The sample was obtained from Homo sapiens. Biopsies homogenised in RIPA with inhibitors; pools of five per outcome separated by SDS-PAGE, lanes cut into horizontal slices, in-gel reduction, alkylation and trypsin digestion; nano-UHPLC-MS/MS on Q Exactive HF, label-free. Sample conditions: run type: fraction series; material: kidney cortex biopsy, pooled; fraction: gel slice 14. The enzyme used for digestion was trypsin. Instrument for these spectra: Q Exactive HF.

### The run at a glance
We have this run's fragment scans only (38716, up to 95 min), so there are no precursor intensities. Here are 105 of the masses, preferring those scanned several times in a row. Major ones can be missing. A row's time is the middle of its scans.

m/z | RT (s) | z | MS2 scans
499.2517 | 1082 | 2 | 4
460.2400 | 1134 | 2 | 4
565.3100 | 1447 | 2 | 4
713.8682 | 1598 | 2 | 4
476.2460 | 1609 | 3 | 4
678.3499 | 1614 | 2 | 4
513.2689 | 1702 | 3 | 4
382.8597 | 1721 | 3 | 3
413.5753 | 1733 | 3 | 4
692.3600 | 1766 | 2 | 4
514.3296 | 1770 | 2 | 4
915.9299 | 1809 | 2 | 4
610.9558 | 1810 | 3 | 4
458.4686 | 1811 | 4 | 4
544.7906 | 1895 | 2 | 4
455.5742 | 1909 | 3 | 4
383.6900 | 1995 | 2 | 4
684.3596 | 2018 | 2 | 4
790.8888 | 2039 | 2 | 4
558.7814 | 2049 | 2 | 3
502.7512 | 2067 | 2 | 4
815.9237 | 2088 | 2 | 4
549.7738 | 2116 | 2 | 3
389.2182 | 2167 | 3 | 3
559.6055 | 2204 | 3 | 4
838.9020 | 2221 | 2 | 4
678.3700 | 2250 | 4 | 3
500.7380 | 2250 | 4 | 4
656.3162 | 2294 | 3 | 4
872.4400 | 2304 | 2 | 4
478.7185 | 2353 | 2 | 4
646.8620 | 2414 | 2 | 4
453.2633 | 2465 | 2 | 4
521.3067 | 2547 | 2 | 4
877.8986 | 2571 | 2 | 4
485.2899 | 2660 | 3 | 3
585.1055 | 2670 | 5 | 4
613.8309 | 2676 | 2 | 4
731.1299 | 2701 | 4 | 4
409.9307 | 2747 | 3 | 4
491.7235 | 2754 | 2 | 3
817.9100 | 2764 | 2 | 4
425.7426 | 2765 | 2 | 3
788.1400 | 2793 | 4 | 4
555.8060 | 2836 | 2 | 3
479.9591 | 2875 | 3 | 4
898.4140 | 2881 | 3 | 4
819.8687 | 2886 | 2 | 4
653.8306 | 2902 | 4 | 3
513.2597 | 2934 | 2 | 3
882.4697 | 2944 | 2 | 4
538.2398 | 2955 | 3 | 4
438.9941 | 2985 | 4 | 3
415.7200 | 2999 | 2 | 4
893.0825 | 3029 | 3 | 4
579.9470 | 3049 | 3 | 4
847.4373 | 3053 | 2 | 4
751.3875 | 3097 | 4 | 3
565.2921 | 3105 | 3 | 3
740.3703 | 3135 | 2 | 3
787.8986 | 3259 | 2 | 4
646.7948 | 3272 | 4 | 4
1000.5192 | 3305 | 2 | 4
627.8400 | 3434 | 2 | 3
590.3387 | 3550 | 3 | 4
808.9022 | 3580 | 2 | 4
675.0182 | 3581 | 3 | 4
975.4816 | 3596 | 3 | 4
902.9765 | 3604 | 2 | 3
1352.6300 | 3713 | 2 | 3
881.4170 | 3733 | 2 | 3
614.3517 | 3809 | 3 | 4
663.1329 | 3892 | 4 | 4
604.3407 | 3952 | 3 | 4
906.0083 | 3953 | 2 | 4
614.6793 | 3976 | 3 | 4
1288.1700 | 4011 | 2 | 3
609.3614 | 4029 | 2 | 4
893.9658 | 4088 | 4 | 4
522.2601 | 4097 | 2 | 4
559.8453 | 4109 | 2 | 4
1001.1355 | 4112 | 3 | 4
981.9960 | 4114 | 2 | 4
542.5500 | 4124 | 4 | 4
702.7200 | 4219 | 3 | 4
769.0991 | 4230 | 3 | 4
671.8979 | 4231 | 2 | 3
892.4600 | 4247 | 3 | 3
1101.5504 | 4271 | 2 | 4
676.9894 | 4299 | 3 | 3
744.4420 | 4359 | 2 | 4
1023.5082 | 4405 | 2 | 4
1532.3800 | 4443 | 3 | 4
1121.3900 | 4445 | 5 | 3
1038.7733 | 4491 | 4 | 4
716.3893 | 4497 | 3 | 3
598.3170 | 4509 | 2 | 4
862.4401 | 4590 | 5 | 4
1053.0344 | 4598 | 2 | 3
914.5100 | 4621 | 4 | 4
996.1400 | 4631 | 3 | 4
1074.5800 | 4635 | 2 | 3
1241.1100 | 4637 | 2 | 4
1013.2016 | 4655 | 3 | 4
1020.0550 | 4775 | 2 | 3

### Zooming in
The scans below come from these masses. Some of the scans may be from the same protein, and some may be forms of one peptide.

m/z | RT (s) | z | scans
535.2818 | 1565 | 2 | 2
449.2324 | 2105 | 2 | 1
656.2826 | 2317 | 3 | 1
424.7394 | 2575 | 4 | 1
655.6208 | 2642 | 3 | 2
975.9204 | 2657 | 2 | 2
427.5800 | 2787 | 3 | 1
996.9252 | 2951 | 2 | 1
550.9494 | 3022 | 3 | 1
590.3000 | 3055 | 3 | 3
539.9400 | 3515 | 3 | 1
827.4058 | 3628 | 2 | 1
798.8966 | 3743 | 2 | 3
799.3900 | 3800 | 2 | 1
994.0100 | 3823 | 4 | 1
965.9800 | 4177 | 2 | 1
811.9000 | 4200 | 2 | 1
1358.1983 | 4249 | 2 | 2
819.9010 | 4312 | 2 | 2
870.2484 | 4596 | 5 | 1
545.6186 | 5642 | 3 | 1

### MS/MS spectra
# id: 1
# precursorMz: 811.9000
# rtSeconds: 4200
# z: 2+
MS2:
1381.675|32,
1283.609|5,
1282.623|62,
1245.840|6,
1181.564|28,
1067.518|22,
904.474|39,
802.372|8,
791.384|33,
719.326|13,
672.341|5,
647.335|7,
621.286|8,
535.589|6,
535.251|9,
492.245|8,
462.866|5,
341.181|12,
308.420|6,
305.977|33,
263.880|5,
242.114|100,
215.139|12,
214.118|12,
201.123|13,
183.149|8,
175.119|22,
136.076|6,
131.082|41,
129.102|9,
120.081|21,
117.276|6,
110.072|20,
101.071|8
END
Annotation: y1 = 175.119; y3 = 492.245; y4 = 621.286; y6 = 791.384; y7 = 904.474; y8 = 1067.518; y9 = 1181.564; y10 = 1282.623; y11 = 1381.675; b2 = 242.114; b3 = 341.181; b6 = 719.326; a2 = 214.118; VT internal = 201.123; immonium Q = 101.071; immonium Y = 136.076
Candidates, best first:
* [Delta:H(2)C(2)]-SQVTNYLGIEWMR | 80%

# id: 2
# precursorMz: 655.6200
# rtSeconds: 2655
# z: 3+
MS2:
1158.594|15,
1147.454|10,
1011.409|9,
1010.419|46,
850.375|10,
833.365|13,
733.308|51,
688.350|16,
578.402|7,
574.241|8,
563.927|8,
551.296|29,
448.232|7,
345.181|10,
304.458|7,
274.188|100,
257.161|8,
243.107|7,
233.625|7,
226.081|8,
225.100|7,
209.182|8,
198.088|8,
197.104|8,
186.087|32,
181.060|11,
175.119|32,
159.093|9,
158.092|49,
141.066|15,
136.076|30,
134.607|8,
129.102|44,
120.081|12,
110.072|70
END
Annotation: no assignments
Candidates, best first: unidentified

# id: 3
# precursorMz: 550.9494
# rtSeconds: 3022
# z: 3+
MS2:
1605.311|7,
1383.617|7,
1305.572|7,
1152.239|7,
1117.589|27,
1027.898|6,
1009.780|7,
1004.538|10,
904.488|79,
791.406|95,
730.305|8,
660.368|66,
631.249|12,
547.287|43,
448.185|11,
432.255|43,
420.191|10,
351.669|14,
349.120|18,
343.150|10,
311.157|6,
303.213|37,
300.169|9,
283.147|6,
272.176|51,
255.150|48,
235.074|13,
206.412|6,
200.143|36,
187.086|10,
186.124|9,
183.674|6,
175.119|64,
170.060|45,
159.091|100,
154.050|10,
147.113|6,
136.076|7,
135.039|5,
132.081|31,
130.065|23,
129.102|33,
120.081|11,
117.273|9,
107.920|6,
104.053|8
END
Annotation: y1 = 175.119; y2 = 303.213; y3 = 432.255; y4 = 547.287; y5 = 660.368; y6 = 791.406; y7 = 904.488; y9 = 1117.589; b2 = 300.169; b5-NH3 = 631.249; a2 = 272.176; SM[Oxidation] internal = 235.074; SM[Oxidation]NV internal = 448.185; immonium M = 104.053; immonium W = 159.091
Candidates, best first:
* WLSM[Oxidation]NVLMLDEKR | 99%

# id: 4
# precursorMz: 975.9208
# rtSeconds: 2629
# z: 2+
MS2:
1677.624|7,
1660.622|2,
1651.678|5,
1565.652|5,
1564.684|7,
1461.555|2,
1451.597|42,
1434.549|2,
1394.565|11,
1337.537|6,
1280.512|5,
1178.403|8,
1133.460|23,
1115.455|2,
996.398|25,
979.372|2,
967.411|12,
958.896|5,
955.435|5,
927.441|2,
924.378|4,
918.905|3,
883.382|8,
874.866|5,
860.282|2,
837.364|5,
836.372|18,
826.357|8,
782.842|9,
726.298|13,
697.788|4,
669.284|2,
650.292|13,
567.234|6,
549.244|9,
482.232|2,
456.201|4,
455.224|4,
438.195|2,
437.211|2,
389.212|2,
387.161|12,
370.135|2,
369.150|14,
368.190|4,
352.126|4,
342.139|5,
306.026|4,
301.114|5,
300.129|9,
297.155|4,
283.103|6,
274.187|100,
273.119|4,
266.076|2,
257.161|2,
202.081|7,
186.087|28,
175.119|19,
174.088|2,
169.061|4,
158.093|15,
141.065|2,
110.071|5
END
Annotation: y1 = 175.119; y2 = 274.187; y3 = 389.212; y4 = 549.244; y5 = 650.292; y6 = 836.372; y7 = 996.398; y8 = 1133.460; y8 2+ = 567.234; y9 = 1280.512; y10 = 1337.537; y10 2+ = 669.284; y11 = 1394.565; y11 2+ = 697.788; y12 = 1451.597; y12 2+ = 726.298; y13 = 1564.684; y13 2+ = 782.842; y14 = 1651.678; y14 2+ = 826.357; y15 2+ = 883.382; y16 2+ = 918.905; b2 = 186.087; b3 = 300.129; b4 = 387.161; b10 = 955.435; b11 = 1115.455; b15 = 1677.624; y2-NH3 = 257.161; y7-NH3 = 979.372; y12-NH3 = 1434.549; y15-NH3 2+ = 874.866; b2-NH3 = 169.061; b3-NH3 = 283.103; b4-H2O = 369.150; b4-NH3 = 370.135; b5-H2O = 482.232; b15-NH3 = 1660.622; a2 = 158.093; a10 = 927.441; parent-NH3 2+ = 967.411; NS-CO internal = 174.088; NS internal = 202.081; ANS internal = 273.119; immonium H = 110.071
Candidates, best first:
* NANSLGGGFHC[Carbamidomethyl]WTC[Carbamidomethyl]DVR | 99%

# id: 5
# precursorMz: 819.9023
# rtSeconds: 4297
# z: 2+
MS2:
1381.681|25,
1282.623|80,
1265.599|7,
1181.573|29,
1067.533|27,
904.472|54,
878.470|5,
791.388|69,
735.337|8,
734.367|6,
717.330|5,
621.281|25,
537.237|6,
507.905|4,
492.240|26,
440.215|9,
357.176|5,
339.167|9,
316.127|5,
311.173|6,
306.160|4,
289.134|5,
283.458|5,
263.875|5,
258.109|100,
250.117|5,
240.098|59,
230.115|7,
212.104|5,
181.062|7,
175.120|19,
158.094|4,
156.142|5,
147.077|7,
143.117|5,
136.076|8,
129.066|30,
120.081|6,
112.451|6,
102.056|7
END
Annotation: y1 = 175.120; y2 = 306.160; y3 = 492.240; y4 = 621.281; y5 = 734.367; y6 = 791.388; y7 = 904.472; y8 = 1067.533; y9 = 1181.573; y10 = 1282.623; y11 = 1381.681; b2 = 258.109; b3 = 357.176; b6 = 735.337; y1-NH3 = 158.094; y2-NH3 = 289.134; y10-NH3 = 1265.599; b2-H2O = 240.098; b3-H2O = 339.167; b4-H2O = 440.215; b6-H2O = 717.330; a1 = 102.056; a2 = 230.115; EW internal = 316.127; immonium Y = 136.076
Candidates, best first:
* [Acetyl]-SQVTNYLGIEWMR | 85%

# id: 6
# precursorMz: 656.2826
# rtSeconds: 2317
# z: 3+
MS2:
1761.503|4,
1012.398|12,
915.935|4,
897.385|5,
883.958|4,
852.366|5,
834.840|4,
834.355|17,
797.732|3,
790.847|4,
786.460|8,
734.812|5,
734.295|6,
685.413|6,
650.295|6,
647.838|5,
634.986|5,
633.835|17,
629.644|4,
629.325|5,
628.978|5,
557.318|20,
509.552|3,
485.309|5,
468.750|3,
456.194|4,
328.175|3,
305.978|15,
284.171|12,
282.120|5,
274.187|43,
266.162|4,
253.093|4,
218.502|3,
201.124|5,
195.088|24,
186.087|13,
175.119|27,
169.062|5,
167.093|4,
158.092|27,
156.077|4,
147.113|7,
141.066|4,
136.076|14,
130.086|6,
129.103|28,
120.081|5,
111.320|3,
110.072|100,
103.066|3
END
Relative to scan 4, this peptide measures about 16.00 Da heavier. Recurring here: scan 4's b2, y1, y2 and y5. Shifted by that mass, divided by the ion's charge: that scan's y6 to 852.366, y7 to 1012.398, y12 2+ to 734.295, y13 2+ to 790.847, y14 2+ to 834.355.
Annotation: y1 = 175.119; y2 = 274.187; y5 = 650.295; y6 = 852.366; y7 = 1012.398; y12 2+ = 734.295; y13 2+ = 790.847; y14 2+ = 834.355; b2 = 186.087; b2-NH3 = 169.062; b3-H2O = 282.120; a2 = 158.092; SL internal = 201.124; immonium H = 110.072; immonium F = 120.081
Candidates, best first:
* NANSLGGGFHC[Carbamidomethyl]W[Oxidation]TC[Carbamidomethyl]DVR | 90%

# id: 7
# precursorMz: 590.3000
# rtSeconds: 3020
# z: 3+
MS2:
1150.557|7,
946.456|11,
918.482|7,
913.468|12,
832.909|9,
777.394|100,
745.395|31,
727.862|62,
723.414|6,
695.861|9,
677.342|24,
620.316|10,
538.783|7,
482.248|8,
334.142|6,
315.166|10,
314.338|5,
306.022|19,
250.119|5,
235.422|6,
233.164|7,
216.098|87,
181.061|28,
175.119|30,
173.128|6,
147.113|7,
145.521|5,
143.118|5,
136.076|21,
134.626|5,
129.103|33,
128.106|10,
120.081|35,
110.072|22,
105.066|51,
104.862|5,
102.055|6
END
Annotation: y1 = 175.119; y7 2+ = 482.248; y8 2+ = 538.783; y9 2+ = 620.316; y10 2+ = 677.342; y11 2+ = 727.862; y12 2+ = 777.394; b2 = 216.098; b3 = 315.166; y7-NH3 = 946.456; y11-CH4SO 2+ = 695.861; y12-CH4SO 2+ = 745.395; y13-NH3 2+ = 832.909; immonium E = 102.055; immonium Y = 136.076
Candidates, best first:
* SQVTNYLGIEWM[Oxidation]RR | 99%

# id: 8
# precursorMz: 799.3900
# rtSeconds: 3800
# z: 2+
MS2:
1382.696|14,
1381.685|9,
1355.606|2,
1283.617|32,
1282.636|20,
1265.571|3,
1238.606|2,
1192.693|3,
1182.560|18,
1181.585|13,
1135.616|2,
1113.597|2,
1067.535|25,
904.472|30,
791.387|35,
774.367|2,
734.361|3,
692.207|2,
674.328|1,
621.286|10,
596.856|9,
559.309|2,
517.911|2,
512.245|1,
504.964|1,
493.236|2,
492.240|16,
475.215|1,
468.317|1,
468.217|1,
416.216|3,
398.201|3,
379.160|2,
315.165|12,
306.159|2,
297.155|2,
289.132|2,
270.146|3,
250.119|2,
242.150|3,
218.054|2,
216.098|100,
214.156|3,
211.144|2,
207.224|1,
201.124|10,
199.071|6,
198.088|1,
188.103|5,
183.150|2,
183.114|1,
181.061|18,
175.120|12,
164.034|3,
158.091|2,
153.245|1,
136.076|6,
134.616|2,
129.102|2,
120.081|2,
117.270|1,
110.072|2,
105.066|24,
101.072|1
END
Annotation: y1 = 175.120; y2 = 306.159; y3 = 492.240; y4 = 621.286; y5 = 734.361; y6 = 791.387; y7 = 904.472; y8 = 1067.535; y9 = 1181.585; y10 = 1282.636; y11 = 1381.685; b2 = 216.098; b3 = 315.165; b4 = 416.216; y1-NH3 = 158.091; y2-NH3 = 289.132; y3-NH3 = 475.215; y6-NH3 = 774.367; b2-H2O = 198.088; b2-NH3 = 199.071; b3-H2O = 297.155; b4-H2O = 398.201; b5-H2O = 512.245; a2 = 188.103; VT-H2O internal = 183.114; VT internal = 201.124; TNY internal = 379.160; immonium Q = 101.072; immonium Y = 136.076; y11 isotope = 1382.696
Candidates, best first:
* SQVTNYLGIEWMR at M+1 | 65%
* SQVTN[Deamidated]YLGIEWMR | 25%
Deamidation and a 13C precursor both add about 1 Da.

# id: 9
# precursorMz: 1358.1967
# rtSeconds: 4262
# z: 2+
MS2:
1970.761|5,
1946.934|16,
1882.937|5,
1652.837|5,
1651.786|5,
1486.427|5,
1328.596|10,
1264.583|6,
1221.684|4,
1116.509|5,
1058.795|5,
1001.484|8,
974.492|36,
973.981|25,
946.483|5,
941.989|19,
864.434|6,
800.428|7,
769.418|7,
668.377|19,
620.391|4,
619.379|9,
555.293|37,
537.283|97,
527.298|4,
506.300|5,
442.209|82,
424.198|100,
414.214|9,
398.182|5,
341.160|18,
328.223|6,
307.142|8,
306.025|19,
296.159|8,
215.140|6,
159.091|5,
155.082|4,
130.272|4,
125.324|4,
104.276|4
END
Annotation: y7 = 864.434; y8 = 1001.484; y9 = 1116.509; y11 = 1328.596; y14 = 1651.786; y17 = 1946.934; y17 2+ = 973.981; b2 = 155.082; b3 = 341.160; b4 = 442.209; b5 = 555.293; b6 = 668.377; b7 = 769.418; y7-CH4SO = 800.428; y17-CH4SO 2+ = 941.989; b4-H2O = 424.198; b5-H2O = 537.283; a4 = 414.214; a5 = 527.298; TI internal = 215.140; TPP internal = 296.159; TII internal = 328.223; PPTPII internal = 619.379; immonium W = 159.091; y17 2+ isotope = 974.492
Candidates, best first:
* [Delta:H(2)C(2)]-AGWTIITPPTPIIPDDHPLWM[Oxidation]SSK | 40%

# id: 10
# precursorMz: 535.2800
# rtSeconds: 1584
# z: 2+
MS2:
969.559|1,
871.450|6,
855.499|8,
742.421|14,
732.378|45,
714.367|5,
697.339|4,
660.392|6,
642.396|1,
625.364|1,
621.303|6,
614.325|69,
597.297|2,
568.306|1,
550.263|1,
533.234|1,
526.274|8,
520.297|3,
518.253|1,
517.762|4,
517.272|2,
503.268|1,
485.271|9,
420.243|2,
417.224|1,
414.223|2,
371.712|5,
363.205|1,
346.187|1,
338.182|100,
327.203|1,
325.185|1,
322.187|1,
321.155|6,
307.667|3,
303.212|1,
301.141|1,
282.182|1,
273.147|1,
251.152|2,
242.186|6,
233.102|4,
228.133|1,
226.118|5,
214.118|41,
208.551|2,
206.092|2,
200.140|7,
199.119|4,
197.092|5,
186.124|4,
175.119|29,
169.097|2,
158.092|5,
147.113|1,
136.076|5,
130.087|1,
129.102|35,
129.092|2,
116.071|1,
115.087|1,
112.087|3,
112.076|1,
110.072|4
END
Annotation: y1 = 175.119; y2 = 338.182; y4 = 550.263; y5 = 621.303; y7 = 871.450; b1 = 199.119; b4 = 520.297; b6 = 732.378; y1-NH3 = 158.092; y2-NH3 = 321.155; y4-NH3 = 533.234; b4-NH3 = 503.268; b6-H2O = 714.367; parent-H2O 2+ = 526.274; AP internal = 169.097; HL internal = 251.152; LAP internal = 282.182; HLA internal = 322.187; immonium H = 110.072; immonium R-NH3 = 112.087; immonium Y = 136.076
Candidates, best first:
* [Acetyl]-RHLAPDYR | 85%

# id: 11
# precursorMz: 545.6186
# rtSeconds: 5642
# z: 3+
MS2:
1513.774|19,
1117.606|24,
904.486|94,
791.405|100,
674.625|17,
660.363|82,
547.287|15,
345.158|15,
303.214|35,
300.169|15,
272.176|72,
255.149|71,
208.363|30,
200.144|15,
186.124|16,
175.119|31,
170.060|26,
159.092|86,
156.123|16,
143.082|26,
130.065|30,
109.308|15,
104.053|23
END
Against scan 3, the neutral mass is about 15.99 Da lighter. The peaks in common include that scan's b2, y1, y2, y4, y5, y6, y7 and y9.
Annotation: y1 = 175.119; y2 = 303.214; y4 = 547.287; y5 = 660.363; y6 = 791.405; y7 = 904.486; y9 = 1117.606; b2 = 300.169; a2 = 272.176; MNV internal = 345.158; immonium M = 104.053; immonium W = 159.092
Candidates, best first:
* WLSMNVLMLDEKR | 99%

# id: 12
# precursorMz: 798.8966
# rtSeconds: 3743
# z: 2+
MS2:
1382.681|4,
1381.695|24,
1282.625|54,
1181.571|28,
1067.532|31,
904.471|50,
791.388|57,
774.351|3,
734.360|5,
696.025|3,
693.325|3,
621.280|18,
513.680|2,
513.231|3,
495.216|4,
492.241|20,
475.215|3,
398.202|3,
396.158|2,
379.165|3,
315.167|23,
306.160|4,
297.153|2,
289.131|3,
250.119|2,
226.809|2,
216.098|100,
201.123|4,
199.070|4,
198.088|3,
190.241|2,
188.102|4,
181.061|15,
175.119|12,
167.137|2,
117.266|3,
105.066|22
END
Compared with scan 5, this peptide measures about 42.01 Da lighter. Recurring here: that scan's y4, y5, y6, y7, y8, y9, y10 and y11. Moved by the same mass: scan 5's b2 to 216.098, b3 to 315.167, b6 to 693.325.
Annotation: y1 = 175.119; y2 = 306.160; y3 = 492.241; y4 = 621.280; y5 = 734.360; y6 = 791.388; y7 = 904.471; y8 = 1067.532; y9 = 1181.571; y10 = 1282.625; y11 = 1381.695; b2 = 216.098; b3 = 315.167; b6 = 693.325; y2-NH3 = 289.131; y3-NH3 = 475.215; b2-H2O = 198.088; b2-NH3 = 199.070; b3-H2O = 297.153; b4-H2O = 398.202; b5-NH3 = 513.231; a2 = 188.102; VT internal = 201.123
Candidates, best first:
* SQVTNYLGIEWMR | 99%

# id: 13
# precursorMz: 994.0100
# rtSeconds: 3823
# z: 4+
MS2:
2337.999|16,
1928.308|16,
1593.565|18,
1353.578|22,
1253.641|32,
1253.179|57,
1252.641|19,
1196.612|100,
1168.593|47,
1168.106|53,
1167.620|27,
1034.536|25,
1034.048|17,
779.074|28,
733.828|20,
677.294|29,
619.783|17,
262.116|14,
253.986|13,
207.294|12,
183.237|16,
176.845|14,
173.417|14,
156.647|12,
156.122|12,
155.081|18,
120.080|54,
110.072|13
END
Annotation: y17 2+ = 1034.536; y20 2+ = 1168.106; y20 3+ = 779.074; y21 2+ = 1196.612; y22 2+ = 1253.179; y33 3+ = 1253.641; b12 = 1353.578; b12 2+ = 677.294; b13 2+ = 733.828; GP internal = 155.081; FN internal = 262.116; immonium H = 110.072; immonium F = 120.080
Candidates, best first:
* DPNPMHIDATFNIIGPGIVLSN[Deamidated]PDRPC[Carbamidomethyl]HQIDLFKK at M+2 | 40%
* DPNPMHIDATFNIIGPGIVLSNPDRPC[Carbamidomethyl]HQ[Deamidated]IDLFKK at M+2 | 20%

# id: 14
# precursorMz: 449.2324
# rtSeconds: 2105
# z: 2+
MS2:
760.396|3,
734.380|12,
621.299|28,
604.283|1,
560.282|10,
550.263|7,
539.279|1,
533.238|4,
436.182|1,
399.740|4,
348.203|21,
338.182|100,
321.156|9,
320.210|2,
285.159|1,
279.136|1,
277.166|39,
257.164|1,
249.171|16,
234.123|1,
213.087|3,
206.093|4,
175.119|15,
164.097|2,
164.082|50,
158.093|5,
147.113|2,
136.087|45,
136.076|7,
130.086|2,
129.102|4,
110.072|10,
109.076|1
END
Compared with scan 10, the neutral mass is about 172.10 Da lighter. The peaks in common include scan 10's y1, y2, y4 and y5. Moved by the same mass: that scan's b4 to 348.203 (b3 here), b6 to 560.282 (b5 here).
Annotation: y1 = 175.119; y2 = 338.182; y4 = 550.263; y5 = 621.299; y6 = 734.380; b1 = 164.082; b2 = 277.166; b3 = 348.203; b5 = 560.282; y1-NH3 = 158.093; y2-NH3 = 321.156; y3-NH3 = 436.182; y4-NH3 = 533.238; a1 = 136.087; a2 = 249.171; a3 = 320.210; PD internal = 213.087; immonium H = 110.072; immonium Y = 136.076
Candidates, best first:
* [Delta:H(2)C(2)]-HLAPDYR | 85%

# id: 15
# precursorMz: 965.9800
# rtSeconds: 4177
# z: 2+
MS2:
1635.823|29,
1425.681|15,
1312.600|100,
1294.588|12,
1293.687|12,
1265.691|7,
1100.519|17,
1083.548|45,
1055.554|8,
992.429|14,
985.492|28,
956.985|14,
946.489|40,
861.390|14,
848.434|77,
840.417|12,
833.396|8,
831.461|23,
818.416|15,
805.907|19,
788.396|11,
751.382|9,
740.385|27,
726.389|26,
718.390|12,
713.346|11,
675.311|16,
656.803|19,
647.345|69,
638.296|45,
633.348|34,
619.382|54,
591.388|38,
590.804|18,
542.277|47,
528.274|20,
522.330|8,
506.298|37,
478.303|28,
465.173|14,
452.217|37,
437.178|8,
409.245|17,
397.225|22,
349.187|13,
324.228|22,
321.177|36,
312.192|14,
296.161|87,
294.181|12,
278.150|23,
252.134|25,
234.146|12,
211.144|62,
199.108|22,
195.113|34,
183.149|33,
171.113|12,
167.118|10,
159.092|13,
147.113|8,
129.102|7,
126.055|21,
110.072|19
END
Annotation: y1 = 147.113; y2 = 234.146; y3 = 321.177; y4 = 452.217; y5 = 638.296; y6 = 751.382; y7 = 848.434; y8 = 985.492; y9 = 1100.519; y11 = 1312.600; y11 2+ = 656.803; y12 = 1425.681; y12 2+ = 713.346; y14 = 1635.823; y14 2+ = 818.416; b2 = 195.113; b3 = 296.161; b5 = 506.298; b6 = 619.382; b8 = 831.461; b9 = 946.489; b10 = 1083.548; b10 2+ = 542.277; b11 2+ = 590.804; b12 = 1293.687; b12 2+ = 647.345; b13 2+ = 740.385; b14 2+ = 805.907; y1-H2O = 129.102; y11-H2O = 1294.588; b3-H2O = 278.150; b15-H2O 2+ = 840.417; a2 = 167.118; a5 = 478.303; a6 = 591.388; a10 = 1055.554; a12 = 1265.691; parent-H2O 2+ = 956.985; PT-CO internal = 171.113; PI-CO internal = 183.149; PT internal = 199.108; PI internal = 211.144; TPI-H2O internal = 294.181; TPI internal = 312.192; PII internal = 324.228; PLW internal = 397.225; PTPI internal = 409.245; PDDH internal = 465.173; PTPII internal = 522.330; PDDHPL internal = 675.311; immonium H = 110.072; immonium W = 159.092
Candidates, best first:
* PPTPIIPDDHPLWMSSK | 99%

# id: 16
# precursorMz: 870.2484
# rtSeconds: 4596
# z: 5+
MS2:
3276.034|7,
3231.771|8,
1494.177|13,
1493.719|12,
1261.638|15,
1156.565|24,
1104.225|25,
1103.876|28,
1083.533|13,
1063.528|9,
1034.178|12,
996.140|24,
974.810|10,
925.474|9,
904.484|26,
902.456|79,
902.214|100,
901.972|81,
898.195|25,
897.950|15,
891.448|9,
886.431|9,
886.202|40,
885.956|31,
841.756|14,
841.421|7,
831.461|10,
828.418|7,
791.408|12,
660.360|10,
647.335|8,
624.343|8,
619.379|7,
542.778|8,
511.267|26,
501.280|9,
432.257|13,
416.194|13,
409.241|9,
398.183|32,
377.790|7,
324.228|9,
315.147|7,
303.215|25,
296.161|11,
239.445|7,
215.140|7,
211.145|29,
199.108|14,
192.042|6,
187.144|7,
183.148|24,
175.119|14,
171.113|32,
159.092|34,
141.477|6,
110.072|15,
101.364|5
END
Annotation: y1 = 175.119; y2 = 303.215; y3 = 432.257; y5 = 660.360; y6 = 791.408; y7 = 904.484; y17 2+ = 1063.528; y18 2+ = 1156.565; y20 2+ = 1261.638; y20 3+ = 841.421; y24 2+ = 1493.719; y24 3+ = 996.140; y27 3+ = 1103.876; b3 = 315.147; b4 = 416.194; y14-H2O 2+ = 901.972; y14-NH3 2+ = 902.456; b4-H2O = 398.183; b5-H2O = 511.267; b6-H2O = 624.343; TP-CO internal = 171.113; PI-CO internal = 183.148; TI-CO internal = 187.144; TP internal = 199.108; PI internal = 211.145; TI internal = 215.140; TPP internal = 296.161; PII internal = 324.228; ITPP internal = 409.241; PPTPII internal = 619.379; immonium H = 110.072; immonium W = 159.092; y20 3+ isotope = 841.756
Candidates, best first:
* AGWTIITPPTPIIPDDHPLWMSSK[Acetyl]WLSM[Oxidation]NVLMLDEKR | 25%
* AGWTIITPPTPIIPDDHPLWM[Oxidation]SSK[Acetyl]WLSMNVLMLDEKR | 5%
Positional isomers that this scan does not fully resolve.

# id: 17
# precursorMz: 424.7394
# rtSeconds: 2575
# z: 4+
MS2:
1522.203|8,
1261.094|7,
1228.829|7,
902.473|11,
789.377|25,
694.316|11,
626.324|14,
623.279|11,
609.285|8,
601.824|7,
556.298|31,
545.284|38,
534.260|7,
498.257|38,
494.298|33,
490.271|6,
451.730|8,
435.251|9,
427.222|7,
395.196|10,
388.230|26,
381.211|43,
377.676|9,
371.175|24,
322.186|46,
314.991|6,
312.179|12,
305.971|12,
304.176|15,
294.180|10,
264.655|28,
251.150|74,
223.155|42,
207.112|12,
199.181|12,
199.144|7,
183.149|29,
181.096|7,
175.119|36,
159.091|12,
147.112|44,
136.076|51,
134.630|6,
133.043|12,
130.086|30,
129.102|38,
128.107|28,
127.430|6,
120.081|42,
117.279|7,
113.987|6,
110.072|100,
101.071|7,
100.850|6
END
Annotation: y1 = 147.112; y2 = 294.180; y3 = 381.211; y4 = 494.298; y9 3+ = 388.230; b2 = 251.150; b3 = 322.186; b5 = 534.260; b7 2+ = 427.222; b9 2+ = 545.284; b10 2+ = 601.824; y1-H2O = 129.102; y1-NH3 = 130.086; b3-H2O = 304.176; a2 = 223.155; YRVH internal = 556.298; immonium H = 110.072; immonium F = 120.081; immonium Y = 136.076
Candidates, best first:
* HLAPDYRVHIISFK | 99%

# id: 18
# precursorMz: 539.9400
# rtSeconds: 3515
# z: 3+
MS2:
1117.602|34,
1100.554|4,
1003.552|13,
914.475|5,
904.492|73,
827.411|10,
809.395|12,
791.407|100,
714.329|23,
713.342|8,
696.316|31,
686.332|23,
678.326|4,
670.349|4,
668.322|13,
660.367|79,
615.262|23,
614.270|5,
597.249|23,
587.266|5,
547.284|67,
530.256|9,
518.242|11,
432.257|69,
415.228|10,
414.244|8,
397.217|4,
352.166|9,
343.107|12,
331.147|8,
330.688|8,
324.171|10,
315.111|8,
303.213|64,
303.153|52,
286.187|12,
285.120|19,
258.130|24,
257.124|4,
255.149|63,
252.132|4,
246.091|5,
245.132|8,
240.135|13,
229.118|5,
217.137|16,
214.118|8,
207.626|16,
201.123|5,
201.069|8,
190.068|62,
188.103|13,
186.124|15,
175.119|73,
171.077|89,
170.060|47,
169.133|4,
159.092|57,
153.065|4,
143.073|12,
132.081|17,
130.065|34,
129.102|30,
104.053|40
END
Annotation: no assignments
Candidates, best first: unknown

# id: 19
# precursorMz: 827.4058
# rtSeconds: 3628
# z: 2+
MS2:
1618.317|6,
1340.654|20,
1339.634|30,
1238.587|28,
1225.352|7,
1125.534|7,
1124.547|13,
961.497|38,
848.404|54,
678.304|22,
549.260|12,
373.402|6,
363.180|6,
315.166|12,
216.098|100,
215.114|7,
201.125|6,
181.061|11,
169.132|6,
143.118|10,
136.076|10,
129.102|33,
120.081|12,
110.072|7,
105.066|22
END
Compared with scan 12, this peptide measures about 57.02 Da heavier. Recurring here: that scan's b2 and b3. Shifted by that mass: scan 12's y2 to 363.180, y3 to 549.260, y4 to 678.304, y6 to 848.404, y7 to 961.497.
Annotation: y2 = 363.180; y3 = 549.260; y4 = 678.304; y6 = 848.404; y7 = 961.497; y8 = 1124.547; y9 = 1238.587; y10 = 1339.634; b2 = 216.098; b3 = 315.166; VT internal = 201.125; immonium Y = 136.076
Candidates, best first:
* SQVTNYLGIEWM[Carbamidomethyl]R | 70%

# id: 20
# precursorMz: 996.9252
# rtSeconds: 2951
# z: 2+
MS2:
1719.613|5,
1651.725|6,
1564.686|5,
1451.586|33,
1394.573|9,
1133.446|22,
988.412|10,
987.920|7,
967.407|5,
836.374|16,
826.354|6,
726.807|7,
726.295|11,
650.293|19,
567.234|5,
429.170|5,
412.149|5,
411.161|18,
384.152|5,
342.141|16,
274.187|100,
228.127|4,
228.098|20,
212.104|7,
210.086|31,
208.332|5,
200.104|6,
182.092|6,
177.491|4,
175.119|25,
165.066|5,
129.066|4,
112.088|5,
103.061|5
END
Against scan 4, the neutral mass is about 42.01 Da heavier. Recurring here: that scan's y6, y8, y8 2+, y11, y12, y12 2+, y13 and y14 2+. Shifted by that mass: scan 4's b2 to 228.098, b3 to 342.141, b4 to 429.170.
Annotation: y1 = 175.119; y2 = 274.187; y5 = 650.293; y6 = 836.374; y8 = 1133.446; y8 2+ = 567.234; y11 = 1394.573; y12 = 1451.586; y12 2+ = 726.295; y13 = 1564.686; y14 = 1651.725; y14 2+ = 826.354; b2 = 228.098; b3 = 342.141; b4 = 429.170; b2-H2O = 210.086; b4-H2O = 411.161; b4-NH3 = 412.149; a1 = 129.066; a2 = 200.104; parent-H2O 2+ = 987.920; parent-NH3 2+ = 988.412; immonium R-NH3 = 112.088
Candidates, best first:
* [Acetyl]-NANSLGGGFHC[Carbamidomethyl]WTC[Carbamidomethyl]DVR | 90%

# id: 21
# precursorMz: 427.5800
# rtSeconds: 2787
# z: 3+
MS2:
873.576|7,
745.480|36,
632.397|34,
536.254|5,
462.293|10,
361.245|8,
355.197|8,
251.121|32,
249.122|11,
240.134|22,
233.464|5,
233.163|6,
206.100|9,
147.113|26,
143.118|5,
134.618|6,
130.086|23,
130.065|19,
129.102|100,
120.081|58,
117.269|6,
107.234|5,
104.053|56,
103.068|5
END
Annotation: y1 = 147.113; y3 = 361.245; y4 = 462.293; y6 = 632.397; y7 = 745.480; y8 = 873.576; b4 = 536.254; y1-H2O = 129.102; y1-NH3 = 130.086; a2 = 251.121; immonium M = 104.053; immonium F = 120.081
Candidates, best first:
* MFEKLGITTIK | 99%

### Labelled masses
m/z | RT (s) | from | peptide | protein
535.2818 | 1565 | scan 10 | [Acetyl]-RHLAPDYR | GATM
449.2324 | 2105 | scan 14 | [Delta:H(2)C(2)]-HLAPDYR | GATM
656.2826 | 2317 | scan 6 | NANSLGGGFHC[Carbamidomethyl]W[Oxidation]TC[Carbamidomethyl]DVR | GATM
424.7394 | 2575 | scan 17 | HLAPDYRVHIISFK | GATM
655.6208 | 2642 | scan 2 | unknown | -
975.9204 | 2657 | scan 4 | NANSLGGGFHC[Carbamidomethyl]WTC[Carbamidomethyl]DVR | GATM
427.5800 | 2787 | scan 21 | MFEKLGITTIK | GATM
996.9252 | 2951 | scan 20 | [Acetyl]-NANSLGGGFHC[Carbamidomethyl]WTC[Carbamidomethyl]DVR | GATM
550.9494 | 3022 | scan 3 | WLSM[Oxidation]NVLMLDEKR | GATM
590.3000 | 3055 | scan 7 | SQVTNYLGIEWM[Oxidation]RR | GATM
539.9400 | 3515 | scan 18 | unknown | -
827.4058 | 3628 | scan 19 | SQVTNYLGIEWM[Carbamidomethyl]R (uncertain) | GATM, if the peptide is right
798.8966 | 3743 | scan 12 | SQVTNYLGIEWMR | GATM
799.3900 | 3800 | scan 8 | SQVTNYLGIEWMR at M+1 (uncertain) | GATM
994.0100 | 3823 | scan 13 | DPNPMHIDATFNIIGPGIVLSN[Deamidated]PDRPC[Carbamidomethyl]HQIDLFKK at M+2 (only a guess) | GATM, if the peptide is right
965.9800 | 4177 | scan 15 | PPTPIIPDDHPLWMSSK | GATM
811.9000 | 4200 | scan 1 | [Delta:H(2)C(2)]-SQVTNYLGIEWMR (uncertain) | GATM, if the peptide is right
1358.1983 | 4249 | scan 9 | [Delta:H(2)C(2)]-AGWTIITPPTPIIPDDHPLWM[Oxidation]SSK (only a guess) | GATM, if the peptide is right
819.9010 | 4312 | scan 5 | [Acetyl]-SQVTNYLGIEWMR | GATM
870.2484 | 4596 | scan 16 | AGWTIITPPTPIIPDDHPLWMSSK[Acetyl]WLSM[Oxidation]NVLMLDEKR (only a guess) | GATM, if the peptide is right
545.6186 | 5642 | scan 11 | WLSMNVLMLDEKR | GATM

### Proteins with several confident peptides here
- Scans 3, 4, 5, 6, 7, 8, 10, 11, 12, 14, 15, 17, 20 and 21: 9 peptides of Glycine amidinotransferase, mitochondrial (GATM, P50440). These scans cover residues 270-297, 340-369, 382-392 and 397-413 of its 423 residues. Scans 1, 9, 13, 16 and 19 may belong here too.